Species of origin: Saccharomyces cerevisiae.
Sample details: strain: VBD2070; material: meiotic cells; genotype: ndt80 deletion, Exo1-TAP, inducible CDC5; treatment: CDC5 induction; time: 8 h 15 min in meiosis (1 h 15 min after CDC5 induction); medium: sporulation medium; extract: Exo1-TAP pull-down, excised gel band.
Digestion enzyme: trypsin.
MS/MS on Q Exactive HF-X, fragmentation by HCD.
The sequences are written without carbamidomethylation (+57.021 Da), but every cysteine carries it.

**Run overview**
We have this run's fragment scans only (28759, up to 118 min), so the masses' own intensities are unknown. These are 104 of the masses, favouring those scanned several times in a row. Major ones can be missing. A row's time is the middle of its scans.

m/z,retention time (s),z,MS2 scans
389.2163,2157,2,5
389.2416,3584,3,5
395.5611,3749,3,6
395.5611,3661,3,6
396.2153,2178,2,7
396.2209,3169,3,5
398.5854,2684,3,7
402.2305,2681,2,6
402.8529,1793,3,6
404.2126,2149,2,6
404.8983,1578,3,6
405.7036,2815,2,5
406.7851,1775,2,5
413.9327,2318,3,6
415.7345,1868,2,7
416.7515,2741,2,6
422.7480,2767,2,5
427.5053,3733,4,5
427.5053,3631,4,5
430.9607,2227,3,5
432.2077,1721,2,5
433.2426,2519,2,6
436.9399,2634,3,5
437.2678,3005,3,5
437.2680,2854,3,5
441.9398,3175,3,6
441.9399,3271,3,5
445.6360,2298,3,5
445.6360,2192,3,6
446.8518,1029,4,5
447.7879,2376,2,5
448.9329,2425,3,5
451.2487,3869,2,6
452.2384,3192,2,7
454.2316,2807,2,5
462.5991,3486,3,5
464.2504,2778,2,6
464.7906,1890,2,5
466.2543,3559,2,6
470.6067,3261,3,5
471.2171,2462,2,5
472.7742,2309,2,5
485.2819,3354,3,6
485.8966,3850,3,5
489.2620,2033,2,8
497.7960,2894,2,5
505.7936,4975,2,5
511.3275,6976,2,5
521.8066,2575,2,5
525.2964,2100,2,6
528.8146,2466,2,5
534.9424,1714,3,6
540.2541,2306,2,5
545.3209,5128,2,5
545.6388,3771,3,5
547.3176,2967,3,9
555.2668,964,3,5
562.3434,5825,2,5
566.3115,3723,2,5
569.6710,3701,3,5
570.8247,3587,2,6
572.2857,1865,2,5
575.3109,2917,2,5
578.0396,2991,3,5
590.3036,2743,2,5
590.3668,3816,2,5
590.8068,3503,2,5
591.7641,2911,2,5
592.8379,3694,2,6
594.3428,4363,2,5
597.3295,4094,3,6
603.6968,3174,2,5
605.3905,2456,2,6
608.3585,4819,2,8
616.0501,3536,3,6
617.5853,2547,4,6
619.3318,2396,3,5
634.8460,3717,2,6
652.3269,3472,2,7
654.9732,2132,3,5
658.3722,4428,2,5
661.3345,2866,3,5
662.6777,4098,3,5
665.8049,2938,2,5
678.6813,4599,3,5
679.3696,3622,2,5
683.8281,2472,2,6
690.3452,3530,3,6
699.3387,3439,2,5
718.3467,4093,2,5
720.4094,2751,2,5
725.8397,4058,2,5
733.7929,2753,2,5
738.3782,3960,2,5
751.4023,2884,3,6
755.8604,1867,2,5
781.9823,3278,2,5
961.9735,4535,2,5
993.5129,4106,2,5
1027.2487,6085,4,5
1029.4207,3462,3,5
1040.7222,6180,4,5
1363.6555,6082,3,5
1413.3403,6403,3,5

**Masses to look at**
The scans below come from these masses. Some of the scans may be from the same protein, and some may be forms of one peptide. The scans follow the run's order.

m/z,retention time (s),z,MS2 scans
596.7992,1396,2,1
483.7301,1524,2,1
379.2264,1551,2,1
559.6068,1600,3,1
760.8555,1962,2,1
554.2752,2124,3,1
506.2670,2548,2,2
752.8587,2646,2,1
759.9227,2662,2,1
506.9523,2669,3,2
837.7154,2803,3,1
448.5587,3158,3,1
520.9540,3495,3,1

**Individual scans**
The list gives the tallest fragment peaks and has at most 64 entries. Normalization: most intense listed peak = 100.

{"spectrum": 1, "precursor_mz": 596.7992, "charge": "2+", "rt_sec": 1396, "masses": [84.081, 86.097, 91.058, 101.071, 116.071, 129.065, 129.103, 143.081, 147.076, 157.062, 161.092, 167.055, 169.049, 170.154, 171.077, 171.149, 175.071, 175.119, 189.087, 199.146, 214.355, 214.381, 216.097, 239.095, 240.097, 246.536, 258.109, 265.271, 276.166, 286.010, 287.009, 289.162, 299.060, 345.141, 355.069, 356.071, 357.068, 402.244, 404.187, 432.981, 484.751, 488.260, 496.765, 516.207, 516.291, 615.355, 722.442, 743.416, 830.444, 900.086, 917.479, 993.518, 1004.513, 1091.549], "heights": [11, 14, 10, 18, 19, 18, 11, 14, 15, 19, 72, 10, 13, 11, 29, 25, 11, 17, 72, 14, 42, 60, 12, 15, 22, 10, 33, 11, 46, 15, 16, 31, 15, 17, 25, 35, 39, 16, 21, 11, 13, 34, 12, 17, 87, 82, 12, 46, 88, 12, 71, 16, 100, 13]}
First choice: TSSSSQVNLNR
Confidence: secure
Not ruled out: nothing close
From: Carnitine O-acetyltransferase YAT2 (YAT2, P40017)
Matched peaks: 175.12 -> y(1) +R, 289.16 -> y(2) +N, 402.24 -> y(3) +L, 516.29 -> y(4) +N, 615.36 -> y(5) +V, 743.42 -> y(6) +Q, 830.44 -> y(7) +S, 917.48 -> y(8) +S, 1004.51 -> y(9) +S, 1091.55 -> y(10) +S, 189.09 -> b(2) +TS, 171.08 -> b(2)-H2O, 258.11 -> b(3)-H2O, 345.14 -> b(4)-H2O, 161.09 -> a(2), 147.08 -> int. SS-CO, 157.06 -> int. SS-H2O, 175.07 -> int. SS, 216.10 -> int. SQ, 86.10 -> imm(L/I), 101.07 -> imm(Q)

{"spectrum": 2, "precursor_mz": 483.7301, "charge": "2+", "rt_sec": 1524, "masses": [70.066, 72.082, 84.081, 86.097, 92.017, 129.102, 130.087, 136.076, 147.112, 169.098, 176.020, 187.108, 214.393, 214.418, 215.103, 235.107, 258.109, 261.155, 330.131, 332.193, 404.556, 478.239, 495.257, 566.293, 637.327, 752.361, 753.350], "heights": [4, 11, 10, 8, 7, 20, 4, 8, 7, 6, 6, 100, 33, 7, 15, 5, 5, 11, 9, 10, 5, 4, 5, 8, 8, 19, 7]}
First choice: DVDAAYANK
Confidence: secure
Not ruled out: nothing close
Matched peaks: 147.11 -> y(1) +K, 261.16 -> y(2) +N, 332.19 -> y(3) +A, 495.26 -> y(4) +Y, 566.29 -> y(5) +A, 637.33 -> y(6) +A, 752.36 -> y(7) +D, 215.10 -> b(2) +DV, 330.13 -> b(3) +D, 129.10 -> y(1)-H2O, 130.09 -> y(1)-NH3, 478.24 -> y(4)-NH3, 187.11 -> a(2), 235.11 -> int. AY, 258.11 -> int. DAA, 72.08 -> imm(V), 84.08 -> imm(K-NH3), 136.08 -> imm(Y)

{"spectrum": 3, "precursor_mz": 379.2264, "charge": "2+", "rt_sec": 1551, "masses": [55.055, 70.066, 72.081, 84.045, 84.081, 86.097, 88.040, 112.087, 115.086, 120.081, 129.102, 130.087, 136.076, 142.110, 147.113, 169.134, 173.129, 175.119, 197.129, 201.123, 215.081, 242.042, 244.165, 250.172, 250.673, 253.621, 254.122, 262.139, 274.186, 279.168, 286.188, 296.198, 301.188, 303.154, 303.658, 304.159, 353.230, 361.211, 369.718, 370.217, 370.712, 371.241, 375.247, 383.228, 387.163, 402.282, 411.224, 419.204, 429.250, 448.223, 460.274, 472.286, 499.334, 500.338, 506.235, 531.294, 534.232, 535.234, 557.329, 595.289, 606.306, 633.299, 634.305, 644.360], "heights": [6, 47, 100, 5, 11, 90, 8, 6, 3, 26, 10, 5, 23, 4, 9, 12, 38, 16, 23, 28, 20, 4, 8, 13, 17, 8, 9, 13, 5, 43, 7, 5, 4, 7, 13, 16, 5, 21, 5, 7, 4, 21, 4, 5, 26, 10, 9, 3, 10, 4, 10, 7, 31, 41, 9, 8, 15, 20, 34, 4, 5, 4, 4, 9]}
First choice: ISPVVDK
Confidence: secure
Not ruled out: nothing close
From: Carnitine O-acetyltransferase YAT2 (YAT2, P40017)
Matched peaks: 147.11 -> y(1) +K, 262.14 -> y(2) +D, 361.21 -> y(3) +V, 460.27 -> y(4) +V, 557.33 -> y(5) +P, 279.17 -> y(5)(2+), 644.36 -> y(6) +S, 201.12 -> b(2) +IS, 129.10 -> y(1)-H2O, 130.09 -> y(1)-NH3, 173.13 -> a(2), 370.22 -> p-H2O(2+), 370.71 -> p-NH3(2+), 169.13 -> int. PV-CO, 197.13 -> int. PV, 296.20 -> int. PVV, 383.23 -> int. SPVV, 411.22 -> int. PVVD, 70.07 -> imm(P), 72.08 -> imm(V), 84.08 -> imm(K-NH3), 86.10 -> imm(L/I), 88.04 -> imm(D)

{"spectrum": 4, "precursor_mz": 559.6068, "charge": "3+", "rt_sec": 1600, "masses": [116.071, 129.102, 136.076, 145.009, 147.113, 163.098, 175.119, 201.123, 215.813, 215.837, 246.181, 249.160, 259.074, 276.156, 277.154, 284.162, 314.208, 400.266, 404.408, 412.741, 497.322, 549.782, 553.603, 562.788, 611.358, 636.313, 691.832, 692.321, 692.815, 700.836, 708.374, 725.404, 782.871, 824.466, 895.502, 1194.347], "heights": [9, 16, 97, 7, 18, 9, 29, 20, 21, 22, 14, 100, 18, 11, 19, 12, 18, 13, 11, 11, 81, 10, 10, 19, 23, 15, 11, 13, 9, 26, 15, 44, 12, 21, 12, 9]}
First choice: LYEM[Oxidation]DNAVNNPPKR
Confidence: secure
Not ruled out: nothing close
From: Carnitine O-acetyltransferase YAT2 (YAT2, P40017)
Matched peaks: 175.12 -> y(1) +R, 400.27 -> y(3) +PK, 497.32 -> y(4) +P, 249.16 -> y(4)(2+), 611.36 -> y(5) +N, 725.40 -> y(6) +N, 824.47 -> y(7) +V, 412.74 -> y(7)(2+), 895.50 -> y(8) +A, 562.79 -> y(10)(2+) +DN, 636.31 -> y(11)(2+) +M[Oxidation], 700.84 -> y(12)(2+) +E, 277.15 -> b(2) +LY, 708.37 -> y(6)-NH3, 691.83 -> y(12)-H2O(2+), 692.32 -> y(12)-NH3(2+), 553.60 -> p-H2O(3+), 136.08 -> imm(Y)

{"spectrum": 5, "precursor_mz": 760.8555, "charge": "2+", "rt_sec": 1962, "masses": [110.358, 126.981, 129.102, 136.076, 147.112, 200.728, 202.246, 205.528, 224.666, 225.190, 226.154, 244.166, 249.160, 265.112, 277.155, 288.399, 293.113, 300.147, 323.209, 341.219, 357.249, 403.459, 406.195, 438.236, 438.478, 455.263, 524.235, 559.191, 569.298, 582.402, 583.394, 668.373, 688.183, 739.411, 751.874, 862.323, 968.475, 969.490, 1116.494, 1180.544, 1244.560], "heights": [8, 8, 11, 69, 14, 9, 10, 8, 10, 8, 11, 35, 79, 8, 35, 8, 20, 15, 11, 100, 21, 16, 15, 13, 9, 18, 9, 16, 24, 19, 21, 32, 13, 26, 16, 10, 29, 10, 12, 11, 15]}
Against scan 4, the neutral mass is about 156.10 Da lighter. The peaks in common include scan 4's b(2). Moved by the same mass: that scan's y(3) to 244.17 (y(2) here), y(4) to 341.22 (y(3) here), y(5) to 455.26 (y(4) here), y(6) to 569.30 (y(5) here), y(7) to 668.37 (y(6) here).
First choice: LYEM[Oxidation]DNAVNNPPK
Confidence: secure
Not ruled out: nothing close
From: Carnitine O-acetyltransferase YAT2 (YAT2, P40017)
Matched peaks: 147.11 -> y(1) +K, 244.17 -> y(2) +P, 341.22 -> y(3) +P, 455.26 -> y(4) +N, 569.30 -> y(5) +N, 668.37 -> y(6) +V, 739.41 -> y(7) +A, 968.48 -> y(9) +DN, 1244.56 -> y(11) +EM[Oxidation], 277.16 -> b(2) +LY, 406.20 -> b(3) +E, 129.10 -> y(1)-H2O, 226.15 -> y(2)-H2O, 323.21 -> y(3)-H2O, 438.24 -> y(4)-NH3, 1116.49 -> b(10)-CH4SO, 249.16 -> a(2), 293.11 -> int. YE, 136.08 -> imm(Y)

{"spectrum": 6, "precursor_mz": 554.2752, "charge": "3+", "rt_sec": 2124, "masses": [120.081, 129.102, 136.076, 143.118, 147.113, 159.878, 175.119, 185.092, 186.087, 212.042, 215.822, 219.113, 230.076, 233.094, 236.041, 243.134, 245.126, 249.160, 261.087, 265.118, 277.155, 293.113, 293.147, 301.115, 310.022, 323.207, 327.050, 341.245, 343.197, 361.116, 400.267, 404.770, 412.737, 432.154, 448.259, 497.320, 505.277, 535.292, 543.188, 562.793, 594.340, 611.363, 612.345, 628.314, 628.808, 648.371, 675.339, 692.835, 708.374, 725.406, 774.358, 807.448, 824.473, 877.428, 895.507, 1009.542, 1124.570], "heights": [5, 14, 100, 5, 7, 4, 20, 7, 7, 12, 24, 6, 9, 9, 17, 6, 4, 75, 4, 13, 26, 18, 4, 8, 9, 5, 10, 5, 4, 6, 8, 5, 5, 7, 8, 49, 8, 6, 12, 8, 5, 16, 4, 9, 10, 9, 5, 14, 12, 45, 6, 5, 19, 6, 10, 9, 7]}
Compared with scan 4, the neutral mass is about 15.99 Da lighter. Shared peaks include that scan's y(4), y(4)(2+), y(5), y(6), y(7), y(7)(2+), y(8) and y(10)(2+). Moved by the same mass, divided by the ion's charge: scan 4's y(11)(2+) to 628.31, y(12)(2+) to 692.84.
First choice: LYEMDNAVNNPPKR
Confidence: secure
Not ruled out: nothing close
From: Carnitine O-acetyltransferase YAT2 (YAT2, P40017)
Matched peaks: 175.12 -> y(1) +R, 400.27 -> y(3) +PK, 497.32 -> y(4) +P, 249.16 -> y(4)(2+), 611.36 -> y(5) +N, 725.41 -> y(6) +N, 824.47 -> y(7) +V, 412.74 -> y(7)(2+), 895.51 -> y(8) +A, 448.26 -> y(8)(2+), 1009.54 -> y(9) +N, 505.28 -> y(9)(2+), 1124.57 -> y(10) +D, 562.79 -> y(10)(2+), 628.31 -> y(11)(2+) +M, 692.84 -> y(12)(2+) +E, 774.36 -> y(13)(2+) +Y, 277.16 -> b(2) +LY, 594.34 -> y(5)-NH3, 708.37 -> y(6)-NH3, 807.45 -> y(7)-NH3, 186.09 -> int. NA, 230.08 -> int. DN, 265.12 -> int. YE-CO, 293.11 -> int. YE, 301.12 -> int. DNA, 323.21 -> int. PPK, 361.12 -> int. MDN, 432.15 -> int. MDNA, 136.08 -> imm(Y)

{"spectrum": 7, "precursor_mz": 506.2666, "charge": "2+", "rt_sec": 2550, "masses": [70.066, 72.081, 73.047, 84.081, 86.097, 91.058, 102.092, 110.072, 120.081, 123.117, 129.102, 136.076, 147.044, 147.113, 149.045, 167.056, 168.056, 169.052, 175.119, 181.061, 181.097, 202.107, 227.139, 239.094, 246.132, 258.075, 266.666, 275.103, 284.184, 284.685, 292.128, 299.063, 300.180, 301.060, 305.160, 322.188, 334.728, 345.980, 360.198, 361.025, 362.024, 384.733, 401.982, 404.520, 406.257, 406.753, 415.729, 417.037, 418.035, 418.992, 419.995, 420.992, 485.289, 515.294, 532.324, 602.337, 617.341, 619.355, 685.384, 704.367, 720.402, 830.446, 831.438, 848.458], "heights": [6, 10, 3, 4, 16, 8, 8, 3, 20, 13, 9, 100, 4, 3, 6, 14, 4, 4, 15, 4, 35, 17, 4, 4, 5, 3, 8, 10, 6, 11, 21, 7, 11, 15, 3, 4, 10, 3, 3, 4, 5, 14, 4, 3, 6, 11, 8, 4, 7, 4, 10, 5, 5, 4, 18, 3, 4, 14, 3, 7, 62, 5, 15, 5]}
First choice: YQTSPIFR
Confidence: secure
Not ruled out: nothing close
From: E4 ubiquitin-protein ligase UFD2 (UFD2, P54860)
Matched peaks: 175.12 -> y(1) +R, 322.19 -> y(2) +F, 532.32 -> y(4) +PI, 266.67 -> y(4)(2+), 619.36 -> y(5) +S, 720.40 -> y(6) +T, 848.46 -> y(7) +Q, 292.13 -> b(2) +YQ, 305.16 -> y(2)-NH3, 515.29 -> y(4)-NH3, 830.45 -> y(7)-H2O, 831.44 -> y(7)-NH3, 415.73 -> y(7)-H2O(2+), 275.10 -> b(2)-NH3, 70.07 -> imm(P), 86.10 -> imm(L/I), 120.08 -> imm(F), 136.08 -> imm(Y)

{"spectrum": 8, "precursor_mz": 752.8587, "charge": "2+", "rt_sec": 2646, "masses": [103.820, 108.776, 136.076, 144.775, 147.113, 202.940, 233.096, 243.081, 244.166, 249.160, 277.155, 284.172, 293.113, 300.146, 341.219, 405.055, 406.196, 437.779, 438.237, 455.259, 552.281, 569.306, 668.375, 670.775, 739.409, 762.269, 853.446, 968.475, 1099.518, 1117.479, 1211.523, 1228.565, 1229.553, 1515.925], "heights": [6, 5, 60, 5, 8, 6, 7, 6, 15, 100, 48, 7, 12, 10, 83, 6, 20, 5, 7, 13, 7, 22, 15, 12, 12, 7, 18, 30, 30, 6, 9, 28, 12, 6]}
Compared with scan 5, this peptide measures about 15.99 Da lighter. Shared peaks include scan 5's y(1), y(2), y(3), y(4), y(5), y(6), y(7) and y(9). Shifted by that mass: that scan's y(11) to 1228.57.
First choice: LYEMDNAVNNPPK
Confidence: secure
Not ruled out: nothing close
From: Carnitine O-acetyltransferase YAT2 (YAT2, P40017)
Matched peaks: 147.11 -> y(1) +K, 244.17 -> y(2) +P, 341.22 -> y(3) +P, 455.26 -> y(4) +N, 569.31 -> y(5) +N, 668.38 -> y(6) +V, 739.41 -> y(7) +A, 853.45 -> y(8) +N, 968.48 -> y(9) +D, 1099.52 -> y(10) +M, 1228.57 -> y(11) +E, 277.16 -> b(2) +LY, 406.20 -> b(3) +E, 438.24 -> y(4)-NH3, 552.28 -> y(5)-NH3, 1211.52 -> y(11)-NH3, 249.16 -> a(2), 293.11 -> int. YE, 136.08 -> imm(Y)

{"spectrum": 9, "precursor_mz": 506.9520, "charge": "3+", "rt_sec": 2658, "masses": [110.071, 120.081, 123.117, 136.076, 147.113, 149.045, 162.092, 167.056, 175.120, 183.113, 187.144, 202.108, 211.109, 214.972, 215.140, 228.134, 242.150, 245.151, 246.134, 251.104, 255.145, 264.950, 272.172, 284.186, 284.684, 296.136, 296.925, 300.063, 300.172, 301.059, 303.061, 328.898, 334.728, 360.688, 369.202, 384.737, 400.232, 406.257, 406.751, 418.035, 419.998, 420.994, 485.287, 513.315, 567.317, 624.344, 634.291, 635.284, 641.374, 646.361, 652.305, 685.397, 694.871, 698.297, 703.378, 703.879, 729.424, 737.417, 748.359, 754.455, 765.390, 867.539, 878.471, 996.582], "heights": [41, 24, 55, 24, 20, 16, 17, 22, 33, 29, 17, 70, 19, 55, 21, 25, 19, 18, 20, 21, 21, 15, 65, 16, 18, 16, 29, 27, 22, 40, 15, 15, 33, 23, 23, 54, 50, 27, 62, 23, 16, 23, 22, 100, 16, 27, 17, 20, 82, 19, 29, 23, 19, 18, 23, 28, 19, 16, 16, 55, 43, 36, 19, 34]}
First choice: LNTGHEILQIQPR
Confidence: secure
Not ruled out: nothing close
From: Carnitine O-acetyltransferase YAT2 (YAT2, P40017)
Matched peaks: 175.12 -> y(1) +R, 272.17 -> y(2) +P, 400.23 -> y(3) +Q, 513.32 -> y(4) +I, 641.37 -> y(5) +Q, 754.46 -> y(6) +L, 867.54 -> y(7) +I, 996.58 -> y(8) +E, 567.32 -> y(9)(2+) +H, 646.36 -> y(11)(2+) +TG, 703.38 -> y(12)(2+) +N, 228.13 -> b(2) +LN, 652.31 -> b(6), 765.39 -> b(7) +I, 878.47 -> b(8) +L, 624.34 -> b(11)(2+) +QIQ, 255.15 -> y(2)-NH3, 694.87 -> y(12)-NH3(2+), 211.11 -> b(2)-NH3, 634.29 -> b(6)-H2O, 635.28 -> b(6)-NH3, 748.36 -> b(7)-NH3, 242.15 -> int. LQ, 296.14 -> int. TGH, 110.07 -> imm(H), 703.88 -> y(12)(2+) iso1

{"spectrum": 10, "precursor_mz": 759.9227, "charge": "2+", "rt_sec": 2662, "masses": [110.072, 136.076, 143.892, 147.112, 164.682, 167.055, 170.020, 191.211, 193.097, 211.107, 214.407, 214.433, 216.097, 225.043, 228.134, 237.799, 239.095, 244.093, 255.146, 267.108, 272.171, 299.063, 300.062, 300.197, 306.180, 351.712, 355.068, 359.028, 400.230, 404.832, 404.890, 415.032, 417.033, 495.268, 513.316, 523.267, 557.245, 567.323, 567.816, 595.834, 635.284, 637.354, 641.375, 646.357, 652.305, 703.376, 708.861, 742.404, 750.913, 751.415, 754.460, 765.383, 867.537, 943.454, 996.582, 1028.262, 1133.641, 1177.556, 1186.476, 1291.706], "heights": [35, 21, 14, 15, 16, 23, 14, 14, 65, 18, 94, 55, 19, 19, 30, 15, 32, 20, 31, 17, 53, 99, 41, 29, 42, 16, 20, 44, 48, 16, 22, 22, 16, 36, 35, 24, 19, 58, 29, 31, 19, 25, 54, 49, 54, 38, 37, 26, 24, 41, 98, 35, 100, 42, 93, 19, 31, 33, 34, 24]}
Same neutral mass as scan 9, at another charge and at about the same time. The peaks in common include that scan's y(4), y(5), y(6), y(7), y(8), y(9)(2+), y(11)(2+) and y(12)(2+).
First choice: LNTGHEILQIQPR
Confidence: secure
Not ruled out: nothing close
From: Carnitine O-acetyltransferase YAT2 (YAT2, P40017)
Matched peaks: 272.17 -> y(2) +PR, 400.23 -> y(3) +Q, 513.32 -> y(4) +I, 641.38 -> y(5) +Q, 754.46 -> y(6) +L, 867.54 -> y(7) +I, 996.58 -> y(8) +E, 1133.64 -> y(9) +H, 567.32 -> y(9)(2+), 595.83 -> y(10)(2+) +G, 1291.71 -> y(11) +T, 646.36 -> y(11)(2+), 703.38 -> y(12)(2+) +N, 228.13 -> b(2) +LN, 523.27 -> b(5) +TGH, 652.31 -> b(6) +E, 765.38 -> b(7) +I, 255.15 -> y(2)-NH3, 637.35 -> y(11)-H2O(2+), 211.11 -> b(2)-NH3, 635.28 -> b(6)-NH3, 495.27 -> a(5), 750.91 -> p-H2O(2+), 751.42 -> p-NH3(2+), 216.10 -> int. NT, 267.11 -> int. HE, 110.07 -> imm(H)

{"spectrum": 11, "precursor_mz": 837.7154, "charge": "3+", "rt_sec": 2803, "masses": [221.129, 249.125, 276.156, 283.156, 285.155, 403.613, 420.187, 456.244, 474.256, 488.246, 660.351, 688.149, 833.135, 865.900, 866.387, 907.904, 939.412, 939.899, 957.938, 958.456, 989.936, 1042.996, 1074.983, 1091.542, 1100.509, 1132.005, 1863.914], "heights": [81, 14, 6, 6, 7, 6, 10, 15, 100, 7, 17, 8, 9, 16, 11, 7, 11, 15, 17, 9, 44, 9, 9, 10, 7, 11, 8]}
First choice: TFNGLTM[Oxidation]SADNDHSSSAVSVPTEK
Confidence: probable
Not ruled out: nothing close
From: Carnitine O-acetyltransferase YAT2 (YAT2, P40017)
Matched peaks: 276.16 -> y(2) +EK, 474.26 -> y(4) +PT, 660.35 -> y(6) +SV, 1091.54 -> y(11), 865.90 -> y(17)(2+), 989.94 -> y(19)(2+) +TM[Oxidation], 1074.98 -> y(21)(2+) +GL, 1132.01 -> y(22)(2+) +N, 249.13 -> b(2) +TF, 420.19 -> b(4) +NG, 939.41 -> b(9), 456.24 -> y(4)-H2O, 957.94 -> y(19)-CH4SO(2+), 1043.00 -> y(21)-CH4SO(2+), 221.13 -> a(2), 285.16 -> int. NGL

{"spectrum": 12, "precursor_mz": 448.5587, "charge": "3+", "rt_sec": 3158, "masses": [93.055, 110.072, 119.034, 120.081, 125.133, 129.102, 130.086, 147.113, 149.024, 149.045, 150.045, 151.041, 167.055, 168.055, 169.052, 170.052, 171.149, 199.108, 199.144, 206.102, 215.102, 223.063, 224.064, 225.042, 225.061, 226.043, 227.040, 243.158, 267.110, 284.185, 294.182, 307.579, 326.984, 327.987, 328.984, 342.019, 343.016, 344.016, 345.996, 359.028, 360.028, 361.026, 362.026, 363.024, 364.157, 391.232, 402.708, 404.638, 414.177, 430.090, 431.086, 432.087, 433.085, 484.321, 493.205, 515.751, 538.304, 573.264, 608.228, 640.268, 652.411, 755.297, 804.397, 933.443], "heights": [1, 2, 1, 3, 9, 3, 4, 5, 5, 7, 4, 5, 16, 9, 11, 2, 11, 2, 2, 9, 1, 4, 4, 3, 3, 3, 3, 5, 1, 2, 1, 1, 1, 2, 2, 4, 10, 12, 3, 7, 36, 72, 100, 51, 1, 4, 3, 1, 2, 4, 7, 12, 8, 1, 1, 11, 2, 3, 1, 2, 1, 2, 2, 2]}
First choice: VVDPEHEFPFK
Confidence: probable
Not ruled out: nothing close
From: E4 ubiquitin-protein ligase UFD2 (UFD2, P54860)
Matched peaks: 147.11 -> y(1) +K, 294.18 -> y(2) +F, 391.23 -> y(3) +P, 538.30 -> y(4) +F, 804.40 -> y(6) +HE, 402.71 -> y(6)(2+), 933.44 -> y(7) +E, 515.75 -> y(8)(2+) +P, 573.26 -> y(9)(2+) +D, 199.14 -> b(2) +VV, 129.10 -> y(1)-H2O, 130.09 -> y(1)-NH3, 171.15 -> a(2), 110.07 -> imm(H), 120.08 -> imm(F)

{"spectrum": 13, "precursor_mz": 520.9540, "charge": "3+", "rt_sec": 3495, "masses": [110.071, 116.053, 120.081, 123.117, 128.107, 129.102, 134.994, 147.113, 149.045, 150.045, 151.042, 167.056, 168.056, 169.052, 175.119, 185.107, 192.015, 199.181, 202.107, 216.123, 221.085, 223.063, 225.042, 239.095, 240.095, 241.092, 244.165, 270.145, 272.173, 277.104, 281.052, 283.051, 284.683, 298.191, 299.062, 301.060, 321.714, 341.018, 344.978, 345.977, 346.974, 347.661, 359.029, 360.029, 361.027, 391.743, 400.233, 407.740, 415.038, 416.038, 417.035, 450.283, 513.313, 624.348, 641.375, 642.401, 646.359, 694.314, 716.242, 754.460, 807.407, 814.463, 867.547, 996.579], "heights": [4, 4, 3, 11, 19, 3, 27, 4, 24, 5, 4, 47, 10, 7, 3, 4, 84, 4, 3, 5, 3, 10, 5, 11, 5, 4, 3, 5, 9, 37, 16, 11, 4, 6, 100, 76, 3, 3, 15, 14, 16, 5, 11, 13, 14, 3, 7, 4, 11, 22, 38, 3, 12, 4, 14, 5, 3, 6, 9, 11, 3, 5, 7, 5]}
First choice: [Acetyl]-LNTGHEILQIQPR
Confidence: uncertain
Not ruled out: nothing close
From: Carnitine O-acetyltransferase YAT2 (YAT2, P40017), if the peptide is right
Matched peaks: 175.12 -> y(1) +R, 272.17 -> y(2) +P, 400.23 -> y(3) +Q, 513.31 -> y(4) +I, 641.38 -> y(5) +Q, 754.46 -> y(6) +L, 867.55 -> y(7) +I, 996.58 -> y(8) +E, 646.36 -> y(11)(2+) +TGH, 270.15 -> b(2) +[Acetyl]-LN, 694.31 -> b(6), 347.66 -> b(6)(2+), 807.41 -> b(7) +I, 624.35 -> y(5)-NH3, 128.11 -> a(1), 110.07 -> imm(H)

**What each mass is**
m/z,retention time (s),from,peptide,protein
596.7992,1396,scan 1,TSSSSQVNLNR,YAT2
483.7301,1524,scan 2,DVDAAYANK,-
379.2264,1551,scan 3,ISPVVDK,YAT2
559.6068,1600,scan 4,LYEM[Oxidation]DNAVNNPPKR,YAT2
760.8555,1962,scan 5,LYEM[Oxidation]DNAVNNPPK,YAT2
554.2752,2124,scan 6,LYEMDNAVNNPPKR,YAT2
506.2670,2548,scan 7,YQTSPIFR,UFD2
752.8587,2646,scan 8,LYEMDNAVNNPPK,YAT2
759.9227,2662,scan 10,LNTGHEILQIQPR,YAT2
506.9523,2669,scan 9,LNTGHEILQIQPR,YAT2
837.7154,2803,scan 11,TFNGLTM[Oxidation]SADNDHSSSAVSVPTEK,YAT2
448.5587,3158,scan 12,VVDPEHEFPFK,UFD2
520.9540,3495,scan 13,[Acetyl]-LNTGHEILQIQPR (only a guess),"YAT2, if the peptide is right"

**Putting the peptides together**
- Scans 1, 3, 4, 5, 6, 8, 9, 10 and 11: 6 peptides of Carnitine O-acetyltransferase YAT2 (YAT2, P40017). These scans cover residues 751-771, 782-792, 820-843 and 846-858 of its 923 residues. Scan 13 may belong here too.
- Scans 7 and 12: 2 peptides of E4 ubiquitin-protein ligase UFD2 (UFD2, P54860). These scans cover residues 483-493 and 544-551 of its 961 residues.